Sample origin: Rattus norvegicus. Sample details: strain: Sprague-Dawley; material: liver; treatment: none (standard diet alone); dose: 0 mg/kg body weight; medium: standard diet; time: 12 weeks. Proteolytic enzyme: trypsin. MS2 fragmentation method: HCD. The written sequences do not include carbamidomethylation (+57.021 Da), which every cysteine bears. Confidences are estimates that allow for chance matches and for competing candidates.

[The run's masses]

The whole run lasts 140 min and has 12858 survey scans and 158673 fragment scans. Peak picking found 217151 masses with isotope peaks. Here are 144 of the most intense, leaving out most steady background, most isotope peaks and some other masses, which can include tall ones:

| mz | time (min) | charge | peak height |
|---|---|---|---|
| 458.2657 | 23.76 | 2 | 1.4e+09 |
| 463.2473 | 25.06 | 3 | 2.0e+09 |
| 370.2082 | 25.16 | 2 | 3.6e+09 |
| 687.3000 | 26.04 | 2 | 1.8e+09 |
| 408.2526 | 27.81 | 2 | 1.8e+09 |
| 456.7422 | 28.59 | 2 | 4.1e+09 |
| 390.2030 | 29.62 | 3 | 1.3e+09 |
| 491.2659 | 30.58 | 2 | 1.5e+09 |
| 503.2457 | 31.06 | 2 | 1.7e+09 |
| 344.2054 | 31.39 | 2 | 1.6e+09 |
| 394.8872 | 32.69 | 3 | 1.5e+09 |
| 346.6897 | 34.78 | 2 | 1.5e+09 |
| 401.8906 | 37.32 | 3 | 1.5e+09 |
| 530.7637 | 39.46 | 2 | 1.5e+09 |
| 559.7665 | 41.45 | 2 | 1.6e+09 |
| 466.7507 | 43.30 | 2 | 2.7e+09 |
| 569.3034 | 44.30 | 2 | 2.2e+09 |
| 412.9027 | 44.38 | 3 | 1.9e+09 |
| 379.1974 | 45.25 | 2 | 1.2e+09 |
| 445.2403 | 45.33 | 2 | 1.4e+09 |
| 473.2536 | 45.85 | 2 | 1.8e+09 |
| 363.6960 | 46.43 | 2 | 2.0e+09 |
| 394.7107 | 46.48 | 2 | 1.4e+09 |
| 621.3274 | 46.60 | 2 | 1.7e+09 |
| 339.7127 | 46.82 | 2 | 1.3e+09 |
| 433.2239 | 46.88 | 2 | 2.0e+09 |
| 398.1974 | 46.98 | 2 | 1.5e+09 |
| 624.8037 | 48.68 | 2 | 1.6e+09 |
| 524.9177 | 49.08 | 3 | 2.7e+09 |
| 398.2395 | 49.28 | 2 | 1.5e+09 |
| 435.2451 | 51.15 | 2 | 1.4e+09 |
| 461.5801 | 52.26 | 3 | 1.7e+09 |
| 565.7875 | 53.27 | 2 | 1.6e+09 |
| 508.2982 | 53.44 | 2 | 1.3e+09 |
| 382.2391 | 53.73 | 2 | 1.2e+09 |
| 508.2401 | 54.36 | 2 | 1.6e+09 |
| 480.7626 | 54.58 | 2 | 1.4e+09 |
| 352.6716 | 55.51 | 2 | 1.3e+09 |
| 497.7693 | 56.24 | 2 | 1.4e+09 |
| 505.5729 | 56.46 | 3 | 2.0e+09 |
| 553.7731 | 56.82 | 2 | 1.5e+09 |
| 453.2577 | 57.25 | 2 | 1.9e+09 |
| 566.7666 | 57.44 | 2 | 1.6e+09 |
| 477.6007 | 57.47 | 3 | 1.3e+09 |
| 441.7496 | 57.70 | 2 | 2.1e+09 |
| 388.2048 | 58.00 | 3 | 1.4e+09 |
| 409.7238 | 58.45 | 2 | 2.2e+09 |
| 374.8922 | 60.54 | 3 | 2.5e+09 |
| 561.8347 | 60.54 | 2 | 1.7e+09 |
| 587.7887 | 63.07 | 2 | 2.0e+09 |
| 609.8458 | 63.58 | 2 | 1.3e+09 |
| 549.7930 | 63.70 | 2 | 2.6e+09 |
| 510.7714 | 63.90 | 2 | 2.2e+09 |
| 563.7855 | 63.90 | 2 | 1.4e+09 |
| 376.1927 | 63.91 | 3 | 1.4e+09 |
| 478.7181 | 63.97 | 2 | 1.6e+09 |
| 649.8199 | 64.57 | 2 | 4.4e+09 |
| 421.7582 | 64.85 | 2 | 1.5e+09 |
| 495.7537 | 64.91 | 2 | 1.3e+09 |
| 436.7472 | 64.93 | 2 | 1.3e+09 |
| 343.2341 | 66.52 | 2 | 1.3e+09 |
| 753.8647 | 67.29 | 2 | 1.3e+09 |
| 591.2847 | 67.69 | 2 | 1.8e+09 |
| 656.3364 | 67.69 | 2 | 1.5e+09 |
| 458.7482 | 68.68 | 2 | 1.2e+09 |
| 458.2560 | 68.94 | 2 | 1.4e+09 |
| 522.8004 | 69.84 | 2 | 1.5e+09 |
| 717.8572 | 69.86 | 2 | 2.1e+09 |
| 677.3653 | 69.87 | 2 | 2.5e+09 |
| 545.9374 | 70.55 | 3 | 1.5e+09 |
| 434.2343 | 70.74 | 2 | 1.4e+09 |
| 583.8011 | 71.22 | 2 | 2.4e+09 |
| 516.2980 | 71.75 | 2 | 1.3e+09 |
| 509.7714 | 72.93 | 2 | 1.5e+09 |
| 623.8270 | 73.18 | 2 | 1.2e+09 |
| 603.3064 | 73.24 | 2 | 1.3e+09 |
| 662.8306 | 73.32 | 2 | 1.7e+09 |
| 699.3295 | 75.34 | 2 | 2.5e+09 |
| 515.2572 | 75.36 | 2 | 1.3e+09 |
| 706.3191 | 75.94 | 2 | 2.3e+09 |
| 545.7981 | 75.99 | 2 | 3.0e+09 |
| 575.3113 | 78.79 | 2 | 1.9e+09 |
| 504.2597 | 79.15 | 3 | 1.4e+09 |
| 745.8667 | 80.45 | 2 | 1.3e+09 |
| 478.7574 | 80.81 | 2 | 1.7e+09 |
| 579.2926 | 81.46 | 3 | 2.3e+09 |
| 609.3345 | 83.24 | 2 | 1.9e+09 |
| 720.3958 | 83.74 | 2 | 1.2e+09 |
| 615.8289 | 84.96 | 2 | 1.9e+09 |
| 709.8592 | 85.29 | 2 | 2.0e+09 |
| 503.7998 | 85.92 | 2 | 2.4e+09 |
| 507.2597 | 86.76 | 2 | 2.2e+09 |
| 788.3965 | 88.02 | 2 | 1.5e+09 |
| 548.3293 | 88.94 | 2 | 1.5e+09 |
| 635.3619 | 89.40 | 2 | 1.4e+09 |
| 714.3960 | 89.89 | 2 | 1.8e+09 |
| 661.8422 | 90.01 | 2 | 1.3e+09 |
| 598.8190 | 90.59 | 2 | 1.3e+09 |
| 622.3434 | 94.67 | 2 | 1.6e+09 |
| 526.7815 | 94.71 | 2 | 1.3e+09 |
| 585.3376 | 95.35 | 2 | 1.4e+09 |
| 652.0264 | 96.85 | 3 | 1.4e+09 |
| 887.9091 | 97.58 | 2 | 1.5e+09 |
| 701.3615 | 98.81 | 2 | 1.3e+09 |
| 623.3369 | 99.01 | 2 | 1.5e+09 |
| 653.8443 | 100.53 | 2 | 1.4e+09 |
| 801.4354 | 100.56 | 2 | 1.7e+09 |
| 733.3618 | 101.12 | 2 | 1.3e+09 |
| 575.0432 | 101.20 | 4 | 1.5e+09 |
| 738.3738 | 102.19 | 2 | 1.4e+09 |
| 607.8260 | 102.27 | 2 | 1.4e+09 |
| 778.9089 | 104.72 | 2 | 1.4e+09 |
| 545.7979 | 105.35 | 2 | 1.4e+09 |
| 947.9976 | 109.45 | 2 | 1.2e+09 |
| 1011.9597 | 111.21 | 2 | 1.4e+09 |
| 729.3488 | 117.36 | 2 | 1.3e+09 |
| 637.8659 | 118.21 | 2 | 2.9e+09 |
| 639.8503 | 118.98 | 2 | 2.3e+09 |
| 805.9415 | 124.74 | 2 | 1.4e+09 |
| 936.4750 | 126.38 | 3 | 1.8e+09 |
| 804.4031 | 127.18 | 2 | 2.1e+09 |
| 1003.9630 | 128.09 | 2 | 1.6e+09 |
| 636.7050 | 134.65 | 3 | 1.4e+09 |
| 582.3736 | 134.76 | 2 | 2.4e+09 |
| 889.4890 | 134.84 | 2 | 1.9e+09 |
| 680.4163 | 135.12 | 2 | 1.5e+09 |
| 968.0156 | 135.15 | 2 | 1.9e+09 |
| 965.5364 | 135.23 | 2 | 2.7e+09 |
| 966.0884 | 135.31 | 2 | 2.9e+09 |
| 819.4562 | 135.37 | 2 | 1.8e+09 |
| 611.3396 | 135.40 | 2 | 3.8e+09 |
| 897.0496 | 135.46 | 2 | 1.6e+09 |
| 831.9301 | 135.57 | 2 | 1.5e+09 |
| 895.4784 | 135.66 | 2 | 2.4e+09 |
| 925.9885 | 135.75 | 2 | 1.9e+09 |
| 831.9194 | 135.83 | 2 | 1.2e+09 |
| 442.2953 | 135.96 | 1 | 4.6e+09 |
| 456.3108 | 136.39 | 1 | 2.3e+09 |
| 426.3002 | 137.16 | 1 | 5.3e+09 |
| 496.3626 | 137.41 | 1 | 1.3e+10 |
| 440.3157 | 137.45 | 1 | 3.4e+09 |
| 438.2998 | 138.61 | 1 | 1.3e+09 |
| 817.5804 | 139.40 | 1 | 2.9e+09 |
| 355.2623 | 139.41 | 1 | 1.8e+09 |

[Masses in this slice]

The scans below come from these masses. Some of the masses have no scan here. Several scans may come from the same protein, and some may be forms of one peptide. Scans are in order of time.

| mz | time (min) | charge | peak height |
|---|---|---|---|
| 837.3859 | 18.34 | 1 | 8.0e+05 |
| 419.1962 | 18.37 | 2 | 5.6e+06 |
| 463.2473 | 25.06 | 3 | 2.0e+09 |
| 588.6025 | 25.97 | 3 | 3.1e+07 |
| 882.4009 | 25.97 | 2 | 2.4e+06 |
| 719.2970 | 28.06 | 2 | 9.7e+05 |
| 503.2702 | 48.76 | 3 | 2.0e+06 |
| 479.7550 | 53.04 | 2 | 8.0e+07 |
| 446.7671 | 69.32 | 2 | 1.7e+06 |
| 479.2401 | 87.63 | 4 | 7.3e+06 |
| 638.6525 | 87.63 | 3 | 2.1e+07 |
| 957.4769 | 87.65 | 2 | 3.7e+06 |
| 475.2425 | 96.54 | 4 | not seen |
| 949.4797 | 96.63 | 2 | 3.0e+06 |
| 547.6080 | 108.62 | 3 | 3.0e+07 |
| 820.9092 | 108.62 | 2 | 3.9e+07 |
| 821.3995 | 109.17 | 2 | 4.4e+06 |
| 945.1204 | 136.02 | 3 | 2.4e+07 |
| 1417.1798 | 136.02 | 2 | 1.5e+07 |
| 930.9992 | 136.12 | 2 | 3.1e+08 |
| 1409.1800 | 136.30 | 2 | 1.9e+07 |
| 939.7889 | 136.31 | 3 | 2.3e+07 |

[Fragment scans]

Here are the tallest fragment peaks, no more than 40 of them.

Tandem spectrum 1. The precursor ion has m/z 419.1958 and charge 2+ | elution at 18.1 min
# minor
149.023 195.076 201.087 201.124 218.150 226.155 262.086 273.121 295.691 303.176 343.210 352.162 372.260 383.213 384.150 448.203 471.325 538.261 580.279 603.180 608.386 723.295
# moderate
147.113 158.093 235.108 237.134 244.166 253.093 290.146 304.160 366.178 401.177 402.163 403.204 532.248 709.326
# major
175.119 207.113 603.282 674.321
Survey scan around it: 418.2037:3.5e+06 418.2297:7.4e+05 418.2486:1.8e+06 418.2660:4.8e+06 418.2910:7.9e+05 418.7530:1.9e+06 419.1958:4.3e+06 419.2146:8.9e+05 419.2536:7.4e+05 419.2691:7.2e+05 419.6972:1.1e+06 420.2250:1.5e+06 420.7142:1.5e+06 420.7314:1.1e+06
Ranking: {"YAAENNR": "99%"}
Protein: Adenosine kinase (Adk, Q64640)
Labelled peaks: 158.09: y1-17, 175.12: y1, 201.09: int(AE), 207.11: a2, 235.11: b2, 403.20: y3, 532.25: y4, 603.28: y5, 674.32: y6

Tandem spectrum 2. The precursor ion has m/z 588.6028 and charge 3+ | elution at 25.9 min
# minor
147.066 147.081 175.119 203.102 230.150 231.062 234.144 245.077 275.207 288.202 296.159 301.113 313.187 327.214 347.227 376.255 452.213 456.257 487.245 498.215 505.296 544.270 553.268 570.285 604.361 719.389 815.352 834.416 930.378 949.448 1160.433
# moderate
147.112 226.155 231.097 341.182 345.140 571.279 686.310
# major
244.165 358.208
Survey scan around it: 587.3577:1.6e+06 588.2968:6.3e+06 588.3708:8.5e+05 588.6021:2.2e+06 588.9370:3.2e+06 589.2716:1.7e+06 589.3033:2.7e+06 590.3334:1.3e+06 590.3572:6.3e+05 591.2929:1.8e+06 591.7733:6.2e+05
Ranking: {"RVAEDDEDDDVETKK": "99%"}
Protein: Prothymosin alpha (Ptma, P06302)
Labelled peaks: 147.11: y1, 275.21: y2, 327.21: b3, 376.26: y3, 456.26: b4, 505.30: y4, 553.27: b5-18, 571.28: b5, 604.36: y5, 686.31: b6, 719.39: y6, 815.35: b7, 834.42: y7, 930.38: b8, 949.45: y8, 1160.43: b10

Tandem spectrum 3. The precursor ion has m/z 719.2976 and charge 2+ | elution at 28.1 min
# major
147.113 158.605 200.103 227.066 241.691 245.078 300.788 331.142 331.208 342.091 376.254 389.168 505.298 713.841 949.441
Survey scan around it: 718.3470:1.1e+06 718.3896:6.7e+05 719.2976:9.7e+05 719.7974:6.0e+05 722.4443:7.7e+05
Against scan 2, this peptide measures about 326.21 Da lighter. Shared peaks include that scan's y1, y3, y4 and y8. Moved by the same mass: scan 2's b5 to 245.08 (b2 here).
Ranking: {"EDDEDDDVETKK": "90%"}
Protein: Prothymosin alpha (Ptma, P06302)
Labelled peaks: 147.11: y1, 227.07: b2-18, 245.08: b2, 342.09: b3-18, 376.25: y3, 505.30: y4, 949.44: y8

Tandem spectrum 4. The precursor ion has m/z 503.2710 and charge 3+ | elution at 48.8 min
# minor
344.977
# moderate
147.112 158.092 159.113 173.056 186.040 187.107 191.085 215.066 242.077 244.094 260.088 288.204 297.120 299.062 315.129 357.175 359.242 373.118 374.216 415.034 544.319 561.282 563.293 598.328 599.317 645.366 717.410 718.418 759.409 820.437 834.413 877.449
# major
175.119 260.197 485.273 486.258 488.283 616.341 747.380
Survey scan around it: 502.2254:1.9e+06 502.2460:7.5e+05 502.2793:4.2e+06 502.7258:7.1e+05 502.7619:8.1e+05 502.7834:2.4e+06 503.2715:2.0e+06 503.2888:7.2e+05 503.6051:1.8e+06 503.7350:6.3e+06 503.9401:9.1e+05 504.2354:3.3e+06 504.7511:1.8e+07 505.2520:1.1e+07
Ranking: {"IQEHLQNTGLAQR": "90%"}
Protein: Huntingtin (Htt, P51111)
Labelled peaks: 158.09: y1-17, 175.12: y1, 374.22: y3, 544.32: y5, 645.37: y6, 759.41: y7

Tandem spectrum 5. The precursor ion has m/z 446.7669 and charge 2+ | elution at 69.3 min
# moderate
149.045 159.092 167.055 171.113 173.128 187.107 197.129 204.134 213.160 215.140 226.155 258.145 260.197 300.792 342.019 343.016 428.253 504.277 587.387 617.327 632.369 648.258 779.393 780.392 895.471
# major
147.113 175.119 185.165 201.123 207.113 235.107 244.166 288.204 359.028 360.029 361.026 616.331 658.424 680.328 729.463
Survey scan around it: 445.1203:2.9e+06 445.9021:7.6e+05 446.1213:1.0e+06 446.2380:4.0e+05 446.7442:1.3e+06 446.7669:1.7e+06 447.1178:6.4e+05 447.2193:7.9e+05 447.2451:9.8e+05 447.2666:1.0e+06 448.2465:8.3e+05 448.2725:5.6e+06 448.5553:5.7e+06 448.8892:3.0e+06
Ranking: {"YAASVIIR": "99%"}
Protein: Adenosine kinase (Adk, Q64640)
Labelled peaks: 175.12: y1, 207.11: a2, 235.11: b2, 258.15: int(ASV), 288.20: y2, 587.39: y5, 658.42: y6, 729.46: y7

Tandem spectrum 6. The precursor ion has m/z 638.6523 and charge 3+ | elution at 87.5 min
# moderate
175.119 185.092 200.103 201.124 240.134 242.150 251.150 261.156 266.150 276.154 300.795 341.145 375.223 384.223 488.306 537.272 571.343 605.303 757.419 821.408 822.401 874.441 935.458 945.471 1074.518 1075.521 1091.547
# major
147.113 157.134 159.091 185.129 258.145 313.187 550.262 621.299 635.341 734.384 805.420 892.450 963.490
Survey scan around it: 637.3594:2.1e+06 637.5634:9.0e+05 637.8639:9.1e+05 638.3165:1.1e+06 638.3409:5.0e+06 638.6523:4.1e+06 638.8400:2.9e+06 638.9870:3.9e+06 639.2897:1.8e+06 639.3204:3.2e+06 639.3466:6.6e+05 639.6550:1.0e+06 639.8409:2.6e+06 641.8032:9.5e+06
Ranking: {"EKHLDLENNWM[+15.9949]LVEK": "99%"}
Protein: Adenosine kinase (Adk, Q64640)
Labelled peaks: 147.11: y1, 159.09: Imm-W, 240.13: b2-18, 258.15: b2, 276.15: y2, 375.22: y3, 488.31: y4, 571.34: y5-64, 605.30: b5-18, 635.34: y5, 757.42: y6-64, 821.41: y6, 935.46: y7, 1075.52: b9-18

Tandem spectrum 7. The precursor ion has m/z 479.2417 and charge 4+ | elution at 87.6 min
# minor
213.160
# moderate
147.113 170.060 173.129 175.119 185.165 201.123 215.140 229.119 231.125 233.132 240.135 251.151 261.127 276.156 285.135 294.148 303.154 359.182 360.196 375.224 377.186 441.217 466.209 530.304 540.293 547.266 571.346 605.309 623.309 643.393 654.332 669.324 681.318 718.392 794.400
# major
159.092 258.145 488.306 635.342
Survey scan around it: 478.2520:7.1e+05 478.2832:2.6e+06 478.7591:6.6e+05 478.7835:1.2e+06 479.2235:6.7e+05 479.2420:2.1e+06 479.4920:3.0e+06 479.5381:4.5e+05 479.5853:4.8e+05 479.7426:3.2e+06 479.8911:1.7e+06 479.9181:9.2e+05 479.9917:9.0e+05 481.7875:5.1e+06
Same neutral mass as scan 6, in a different charge state and at about the same time. The peaks in common include scan 6's b2, y1, y2, y3, y4 and y5.
Ranking: {"EKHLDLENNWM[+15.9949]LVEK": "99%"}
Protein: Adenosine kinase (Adk, Q64640)
Labelled peaks: 147.11: y1, 159.09: Imm-W, 185.17: int(LV-28), 201.12: int(LD-28), 213.16: int(LV), 229.12: int(LD), 233.13: int(M[+15.9949]L-28), 240.14: b2-18, 258.15: b2, 261.13: int(M[+15.9949]L), 276.16: y2, 303.15: b5-18^2+, 360.20: int(M[+15.9949]LV), 375.22: y3, 488.31: y4, 547.27: b9^2+, 571.35: y5-64, 605.31: b5-18, 623.31: b5, 635.34: y5, 718.39: b6-18
Probably mixed in: HLETAEILGANIR, charge 3, m/z 479.60; its peaks: 175.12: y1, 251.15: b2, 530.30: y5, 643.39: y6, 681.32: b6, 794.40: b7

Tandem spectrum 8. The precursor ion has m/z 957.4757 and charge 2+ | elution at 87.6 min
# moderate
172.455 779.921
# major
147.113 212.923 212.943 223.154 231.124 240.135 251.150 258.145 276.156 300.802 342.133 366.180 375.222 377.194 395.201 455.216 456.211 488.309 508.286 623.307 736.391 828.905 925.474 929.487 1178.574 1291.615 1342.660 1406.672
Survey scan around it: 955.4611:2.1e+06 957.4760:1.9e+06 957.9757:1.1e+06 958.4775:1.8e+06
The same neutral mass as scan 7, at another charge and at about the same time. The peaks in common include scan 7's b2, b5, y1, y2, y3 and y4.
Ranking: {"EKHLDLENNWM[+15.9949]LVEK": "99%"}
Protein: Adenosine kinase (Adk, Q64640)
Labelled peaks: 147.11: y1, 223.15: int(HL-28), 240.14: b2-18, 251.15: int(HL), 258.15: b2, 276.16: y2, 375.22: y3, 377.19: b3-18, 395.20: b3, 488.31: y4, 508.29: b4, 623.31: b5, 736.39: b6, 828.91: y13^2+, 925.47: precursor-64^2+, 1178.57: y9, 1291.62: y10, 1342.66: y11-64, 1406.67: y11

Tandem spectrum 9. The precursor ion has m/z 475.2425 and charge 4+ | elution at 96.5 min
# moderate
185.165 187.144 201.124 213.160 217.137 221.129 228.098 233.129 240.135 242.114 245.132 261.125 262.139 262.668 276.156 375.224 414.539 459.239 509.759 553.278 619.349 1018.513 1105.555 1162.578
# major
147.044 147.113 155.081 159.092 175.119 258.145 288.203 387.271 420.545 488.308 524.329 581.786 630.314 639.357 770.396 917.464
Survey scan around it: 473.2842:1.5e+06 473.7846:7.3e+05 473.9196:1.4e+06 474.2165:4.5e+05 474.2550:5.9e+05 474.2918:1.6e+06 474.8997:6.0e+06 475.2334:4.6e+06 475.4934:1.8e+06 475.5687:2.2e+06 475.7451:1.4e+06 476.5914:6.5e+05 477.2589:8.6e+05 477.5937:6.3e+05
Against scan 6, this peptide measures about 15.99 Da lighter. Recurring here: scan 6's b2, y1, y2, y3 and y4. Moved by the same mass: that scan's y5 to 619.35.
Ranking: {"EKHLDLENNWMLVEK": "99%"}
Protein: Adenosine kinase (Adk, Q64640)
Labelled peaks: 147.11: y1, 159.09: Imm-W, 240.14: b2-18, 258.15: b2, 276.16: y2, 375.22: y3, 488.31: y4, 581.79: y9^2+, 619.35: y5
Probably mixed in: YPGSTFMDHVLR, charge 3, m/z 474.90; its peaks: 175.12: y1, 261.13: b2, 288.20: y2, 387.27: y3, 524.33: y4, 639.36: y5, 770.40: y6, 917.46: y7, 1018.51: y8

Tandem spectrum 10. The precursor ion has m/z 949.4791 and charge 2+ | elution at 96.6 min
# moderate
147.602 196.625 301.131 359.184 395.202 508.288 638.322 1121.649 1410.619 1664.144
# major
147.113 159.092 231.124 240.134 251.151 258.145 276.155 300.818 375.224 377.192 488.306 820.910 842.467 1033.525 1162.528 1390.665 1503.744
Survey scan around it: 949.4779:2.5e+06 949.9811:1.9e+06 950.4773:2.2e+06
The same neutral mass as scan 9, in a different charge state and at about the same time. The peaks in common include scan 9's b2, y1, y2, y3 and y4.
Ranking: {"EKHLDLENNWMLVEK": "99%"}
Protein: Adenosine kinase (Adk, Q64640)
Labelled peaks: 147.11: y1, 159.09: Imm-W, 240.13: b2-18, 251.15: int(HL), 258.15: b2, 276.16: y2, 301.13: int(NW), 375.22: y3, 377.19: b3-18, 395.20: b3, 488.31: y4, 508.29: b4, 638.32: y10^2+, 820.91: y13^2+, 1033.53: y8, 1390.67: y11, 1503.74: y12

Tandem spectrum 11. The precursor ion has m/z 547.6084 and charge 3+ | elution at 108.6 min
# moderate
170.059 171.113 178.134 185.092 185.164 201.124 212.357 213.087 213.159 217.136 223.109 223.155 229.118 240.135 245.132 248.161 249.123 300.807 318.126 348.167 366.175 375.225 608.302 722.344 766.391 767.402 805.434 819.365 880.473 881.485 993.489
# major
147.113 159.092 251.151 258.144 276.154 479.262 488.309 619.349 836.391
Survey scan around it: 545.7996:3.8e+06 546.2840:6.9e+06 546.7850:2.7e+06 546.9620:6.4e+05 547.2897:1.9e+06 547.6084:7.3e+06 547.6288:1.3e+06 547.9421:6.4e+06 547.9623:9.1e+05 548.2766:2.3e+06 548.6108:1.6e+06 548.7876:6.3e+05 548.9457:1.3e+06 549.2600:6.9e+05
Against scan 9, this peptide measures about 257.14 Da lighter. Shared peaks include that scan's y1, y2, y3, y4 and y5.
Ranking: {"HLDLENNWMLVEK": "99%"}
Protein: Adenosine kinase (Adk, Q64640)
Labelled peaks: 147.11: y1, 159.09: Imm-W, 185.16: int(LV-28), 201.12: int(LD-28), 213.16: int(LV), 217.14: int(ML-28), 223.16: a2, 229.12: int(LD), 240.14: b4^2+, 245.13: int(ML), 251.15: b2, 258.14: y2-18, 276.15: y2, 318.13: int(WM), 348.17: b3-18, 366.18: b3, 375.23: y3, 479.26: b4, 488.31: y4, 608.30: b5, 619.35: y5, 722.34: b6, 805.43: y6, 819.37: b7-17, 836.39: b7

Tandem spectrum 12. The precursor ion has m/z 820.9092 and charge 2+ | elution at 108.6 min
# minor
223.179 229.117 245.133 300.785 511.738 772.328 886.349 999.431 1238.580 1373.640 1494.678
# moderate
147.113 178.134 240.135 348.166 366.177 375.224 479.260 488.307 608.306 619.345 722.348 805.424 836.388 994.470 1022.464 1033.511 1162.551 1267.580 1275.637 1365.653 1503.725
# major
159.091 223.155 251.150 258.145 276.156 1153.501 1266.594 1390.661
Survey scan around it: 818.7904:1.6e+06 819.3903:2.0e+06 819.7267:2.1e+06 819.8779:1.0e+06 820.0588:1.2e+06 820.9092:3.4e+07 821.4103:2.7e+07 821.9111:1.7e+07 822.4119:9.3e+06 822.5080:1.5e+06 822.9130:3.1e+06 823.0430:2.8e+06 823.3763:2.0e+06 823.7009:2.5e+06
Same neutral mass as scan 11, at another charge and at about the same time. Recurring here: scan 11's b6, b7, y1, y2, y3, y4, y5 and y6.
Ranking: {"HLDLENNWMLVEK": "99%"}
Protein: Adenosine kinase (Adk, Q64640)
Labelled peaks: 147.11: y1, 159.09: Imm-W, 223.16: a2, 229.12: int(LD), 245.13: int(ML), 251.15: b2, 258.15: y2-18, 276.16: y2, 348.17: b3-18, 366.18: b3, 375.22: y3, 479.26: b4, 488.31: y4, 511.74: b8^2+, 608.31: b5, 619.35: y5, 722.35: b6, 805.42: y6, 836.39: b7, 994.47: a8, 1022.46: b8, 1033.51: y8, 1153.50: b9, 1162.55: y9, 1266.59: b10, 1275.64: y10, 1365.65: b11, 1373.64: y11-17, 1390.66: y11, 1494.68: b12, 1503.73: y12

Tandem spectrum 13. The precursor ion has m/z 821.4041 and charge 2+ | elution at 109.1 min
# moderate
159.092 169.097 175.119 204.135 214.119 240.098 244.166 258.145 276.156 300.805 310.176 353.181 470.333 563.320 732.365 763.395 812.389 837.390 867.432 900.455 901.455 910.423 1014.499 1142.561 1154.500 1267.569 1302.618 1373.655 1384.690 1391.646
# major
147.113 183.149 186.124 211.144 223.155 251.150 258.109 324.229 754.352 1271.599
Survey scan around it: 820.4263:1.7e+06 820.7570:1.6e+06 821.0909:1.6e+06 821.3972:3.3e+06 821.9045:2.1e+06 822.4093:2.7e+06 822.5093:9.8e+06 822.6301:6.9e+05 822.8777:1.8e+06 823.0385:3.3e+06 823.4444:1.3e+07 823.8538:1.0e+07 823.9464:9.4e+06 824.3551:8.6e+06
Relative to scan 12, this peptide measures about 0.99 Da heavier. Recurring here: scan 12's b2, y1 and y2. Shifted by that mass: that scan's b7 to 837.39, b9 to 1154.50, b10 to 1267.57, y11 to 1391.65.
Ranking: {"HLDLEN[+0.9840]NWMLVEK": "60%", "HLDLENN[+0.9840]WMLVEK": "35%"}
The fragments leave the site open.
Protein: Adenosine kinase (Adk, Q64640)
Labelled peaks for the leading candidate: 147.11: y1, 159.09: Imm-W, 223.16: a2, 251.15: b2, 258.15: y2-18, 276.16: y2, 812.39: precursor-18^2+, 837.39: b7, 901.46: y7-18, 1154.50: b9, 1267.57: b10, 1373.66: y11-18, 1391.65: y11

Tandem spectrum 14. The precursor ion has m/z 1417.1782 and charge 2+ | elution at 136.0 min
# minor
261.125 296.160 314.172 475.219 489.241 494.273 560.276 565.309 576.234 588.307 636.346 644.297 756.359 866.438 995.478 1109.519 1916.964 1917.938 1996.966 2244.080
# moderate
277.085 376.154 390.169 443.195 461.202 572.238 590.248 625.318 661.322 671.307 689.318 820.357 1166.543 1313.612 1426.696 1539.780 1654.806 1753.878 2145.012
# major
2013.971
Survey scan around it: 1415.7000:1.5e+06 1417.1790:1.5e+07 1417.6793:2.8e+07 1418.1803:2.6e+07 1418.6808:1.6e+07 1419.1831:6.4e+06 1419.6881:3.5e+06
Ranking: {"EALM[+15.9949]EVMPYVDILFGNETEAATFAR": "99%"}
Protein: Adenosine kinase (Adk, Q64640)
Labelled peaks: 261.13: int(LM[+15.9949]), 277.09: int(M[+15.9949]E), 296.16: b3-18, 314.17: b3, 376.15: int(M[+15.9949]EV), 390.17: int(LM[+15.9949]E), 443.20: b4-18, 461.20: b4, 475.22: int(PYVD), 489.24: int(LM[+15.9949]EV), 494.27: y4, 565.31: y5, 572.24: b5-18, 588.31: int(PYVDI), 590.25: b5, 625.32: b6-64, 636.35: y6, 661.32: a6, 671.31: b6-18, 689.32: b6, 756.36: b7-64, 820.36: b7, 866.44: y8, 995.48: y9, 1109.52: y10, 1166.54: y11, 1313.61: y12, 1426.70: y13, 1539.78: y14, 1654.81: y15, 1753.88: y16, 1996.97: y18-17

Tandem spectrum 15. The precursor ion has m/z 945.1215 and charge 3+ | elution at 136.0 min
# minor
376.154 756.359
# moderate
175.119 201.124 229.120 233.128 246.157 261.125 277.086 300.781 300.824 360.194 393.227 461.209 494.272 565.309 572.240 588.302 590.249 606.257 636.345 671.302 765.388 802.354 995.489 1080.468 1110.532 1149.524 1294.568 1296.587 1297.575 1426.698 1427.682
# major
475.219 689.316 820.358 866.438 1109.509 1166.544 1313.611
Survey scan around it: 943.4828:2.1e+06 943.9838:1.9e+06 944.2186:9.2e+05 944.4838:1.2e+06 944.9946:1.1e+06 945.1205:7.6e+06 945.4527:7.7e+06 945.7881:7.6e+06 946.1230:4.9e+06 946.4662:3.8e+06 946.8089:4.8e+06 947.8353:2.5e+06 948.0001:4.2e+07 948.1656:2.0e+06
Same neutral mass as scan 14, in a different charge state and at about the same time. Recurring here: that scan's y4, y5, y6, y8, y9, y11, y12 and y13.
Ranking: {"EALM[+15.9949]EVMPYVDILFGNETEAATFAR": "99%"}
Protein: Adenosine kinase (Adk, Q64640)
Labelled peaks: 175.12: y1, 201.12: int(EV-28), 229.12: int(EV), 246.16: y2, 261.13: int(LM[+15.9949]), 277.09: int(M[+15.9949]E), 360.19: int(PYV), 376.15: int(M[+15.9949]EV), 393.23: y3, 461.21: b4, 475.22: int(PYVD), 494.27: y4, 565.31: y5, 572.24: b5-18, 588.30: int(PYVDI), 590.25: b5, 636.35: y6, 671.30: b6-18, 689.32: b6, 756.36: b7-64, 765.39: y7, 802.35: b7-18, 820.36: b7, 866.44: y8, 995.49: y9, 1080.47: b9, 1149.52: y11-17, 1166.54: y11, 1294.57: b11, 1296.59: y12-17, 1313.61: y12, 1426.70: y13

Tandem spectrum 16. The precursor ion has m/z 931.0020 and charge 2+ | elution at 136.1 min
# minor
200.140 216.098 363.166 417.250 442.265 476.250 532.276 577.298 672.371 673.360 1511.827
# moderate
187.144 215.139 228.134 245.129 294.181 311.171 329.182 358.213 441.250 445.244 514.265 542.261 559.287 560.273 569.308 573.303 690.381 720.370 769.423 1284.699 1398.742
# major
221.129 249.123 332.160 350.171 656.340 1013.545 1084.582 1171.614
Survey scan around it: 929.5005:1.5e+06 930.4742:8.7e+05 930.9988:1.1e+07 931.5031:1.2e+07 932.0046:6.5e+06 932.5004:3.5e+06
Ranking: {"TFTLNLSAPFISQFFK": "99%"}
Protein: Adenosine kinase (Adk, Q64640)
Labelled peaks: 187.14: int(TL-28), 200.14: int(LN-28), 215.14: int(TL), 216.10: int(SQ), 221.13: a2, 228.13: int(LN), 245.13: int(PF), 249.12: b2, 294.18: y2, 311.17: int(TLN-18), 329.18: int(TLN), 332.16: b3-18, 350.17: b3, 358.21: int(PFI), 363.17: int(SQF), 441.25: y3, 442.27: int(TLNL), 445.24: b4-18, 476.25: int(FTLN), 559.29: b5-18, 560.27: b5-17, 569.31: y4, 573.30: int(PFISQ), 577.30: b5, 656.34: y5, 672.37: b6-18, 673.36: b6-17, 690.38: b6, 720.37: int(PFISQF), 769.42: y6, 1013.55: y8, 1084.58: y9, 1171.61: y10, 1284.70: y11, 1398.74: y12, 1511.83: y13

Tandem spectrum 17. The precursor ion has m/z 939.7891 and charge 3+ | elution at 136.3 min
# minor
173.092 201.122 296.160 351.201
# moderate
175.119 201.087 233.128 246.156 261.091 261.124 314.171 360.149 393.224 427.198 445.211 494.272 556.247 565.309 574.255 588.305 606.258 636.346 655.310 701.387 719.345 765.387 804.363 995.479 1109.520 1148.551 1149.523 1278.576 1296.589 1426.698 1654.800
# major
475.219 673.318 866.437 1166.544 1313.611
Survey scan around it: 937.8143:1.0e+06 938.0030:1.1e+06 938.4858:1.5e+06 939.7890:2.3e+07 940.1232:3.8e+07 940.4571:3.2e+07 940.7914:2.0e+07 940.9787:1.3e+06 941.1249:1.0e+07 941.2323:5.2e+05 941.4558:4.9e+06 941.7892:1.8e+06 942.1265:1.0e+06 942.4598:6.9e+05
Compared with scan 14, this peptide measures about 16.00 Da lighter. Recurring here: that scan's y6, y8, y9, y10, y11, y12, y13 and y15. Moved by the same mass: that scan's b4 to 445.21, b5 to 574.26, b6 to 673.32, b7 to 804.36.
Ranking: {"EALMEVMPYVDILFGNETEAATFAR": "99%"}
Protein: Adenosine kinase (Adk, Q64640)
Labelled peaks: 173.09: a2, 175.12: y1, 201.09: b2, 233.13: int(PY-28), 246.16: y2, 261.09: int(ME), 261.12: int(PY), 296.16: b3-18, 314.17: b3, 393.22: y3, 427.20: b4-18, 445.21: b4, 475.22: int(PYVD), 494.27: y4, 556.25: b5-18, 565.31: y5, 574.26: b5, 588.31: int(PYVDI), 636.35: y6, 655.31: b6-18, 673.32: b6, 701.39: int(PYVDIL), 765.39: y7, 804.36: b7, 866.44: y8, 995.48: y9, 1109.52: y10, 1149.52: y11-17, 1166.54: y11, 1278.58: b11, 1296.59: y12-17, 1313.61: y12, 1426.70: y13, 1654.80: y15

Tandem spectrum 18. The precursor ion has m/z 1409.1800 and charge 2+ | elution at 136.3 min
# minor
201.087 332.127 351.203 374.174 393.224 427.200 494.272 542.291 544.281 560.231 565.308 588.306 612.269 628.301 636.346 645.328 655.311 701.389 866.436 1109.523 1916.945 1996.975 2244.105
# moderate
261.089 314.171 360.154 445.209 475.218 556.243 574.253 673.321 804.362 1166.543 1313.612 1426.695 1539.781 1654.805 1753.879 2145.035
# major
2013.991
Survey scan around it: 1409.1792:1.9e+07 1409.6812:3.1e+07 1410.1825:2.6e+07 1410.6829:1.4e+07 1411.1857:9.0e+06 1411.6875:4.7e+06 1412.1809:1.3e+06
The same neutral mass as scan 17, in a different charge state and at about the same time. Recurring here: that scan's y5, y6, y8, y10, y11, y12, y13 and y15.
Ranking: {"EALMEVMPYVDILFGNETEAATFAR": "99%"}
Protein: Adenosine kinase (Adk, Q64640)
Labelled peaks: 201.09: b2, 261.09: int(ME), 314.17: b3, 374.17: int(LME), 393.22: y3, 427.20: b4-18, 445.21: b4, 475.22: int(PYVD), 494.27: y4, 556.24: b5-18, 565.31: y5, 574.25: b5, 588.31: int(PYVDI), 636.35: y6, 645.33: a6, 655.31: b6-18, 673.32: b6, 701.39: int(PYVDIL), 804.36: b7, 866.44: y8, 1109.52: y10, 1166.54: y11, 1313.61: y12, 1426.70: y13, 1539.78: y14, 1654.81: y15, 1753.88: y16, 1916.95: y17, 1996.98: y18-17, 2013.99: y18, 2145.04: y19, 2244.11: y20

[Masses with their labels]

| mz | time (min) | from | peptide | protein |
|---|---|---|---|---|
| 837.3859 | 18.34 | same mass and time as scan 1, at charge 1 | YAAENNR | Adk |
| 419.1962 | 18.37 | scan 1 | YAAENNR | Adk |
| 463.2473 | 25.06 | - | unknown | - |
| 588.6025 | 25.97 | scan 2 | RVAEDDEDDDVETKK | Ptma |
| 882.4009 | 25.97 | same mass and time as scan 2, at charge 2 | RVAEDDEDDDVETKK | Ptma |
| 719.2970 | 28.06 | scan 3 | EDDEDDDVETKK | Ptma |
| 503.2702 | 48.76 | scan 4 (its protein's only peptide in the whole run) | IQEHLQNTGLAQR | Htt (rests on one peptide) |
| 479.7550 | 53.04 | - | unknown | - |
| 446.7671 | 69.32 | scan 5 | YAASVIIR | Adk |
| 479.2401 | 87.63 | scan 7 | EKHLDLENNWM[+15.9949]LVEK | Adk |
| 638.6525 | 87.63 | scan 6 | EKHLDLENNWM[+15.9949]LVEK | Adk |
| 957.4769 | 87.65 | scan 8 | EKHLDLENNWM[+15.9949]LVEK | Adk |
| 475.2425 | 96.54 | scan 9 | EKHLDLENNWMLVEK | Adk |
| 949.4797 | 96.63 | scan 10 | EKHLDLENNWMLVEK | Adk |
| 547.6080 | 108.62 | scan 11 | HLDLENNWMLVEK | Adk |
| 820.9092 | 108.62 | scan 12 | HLDLENNWMLVEK | Adk |
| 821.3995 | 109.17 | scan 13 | HLDLEN[+0.9840]NWMLVEK (site uncertain) | Adk |
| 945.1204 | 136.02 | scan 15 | EALM[+15.9949]EVMPYVDILFGNETEAATFAR | Adk |
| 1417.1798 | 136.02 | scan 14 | EALM[+15.9949]EVMPYVDILFGNETEAATFAR | Adk |
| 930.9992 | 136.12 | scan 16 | TFTLNLSAPFISQFFK | Adk |
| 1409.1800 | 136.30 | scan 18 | EALMEVMPYVDILFGNETEAATFAR | Adk |
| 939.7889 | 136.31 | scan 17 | EALMEVMPYVDILFGNETEAATFAR | Adk |

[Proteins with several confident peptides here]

- Scans 1, 5, 6, 7, 8, 9, 10, 11, 12, 13, 14, 15, 16, 17 and 18: 6 peptides of Adenosine kinase (Adk, Q64640). These scans cover residues 163-177, 201-248 and 341-348 of its 361 residues.
- Scans 2 and 3: 2 peptides of Prothymosin alpha (Ptma, P06302). These scans cover residues 90-104 of its 112 residues.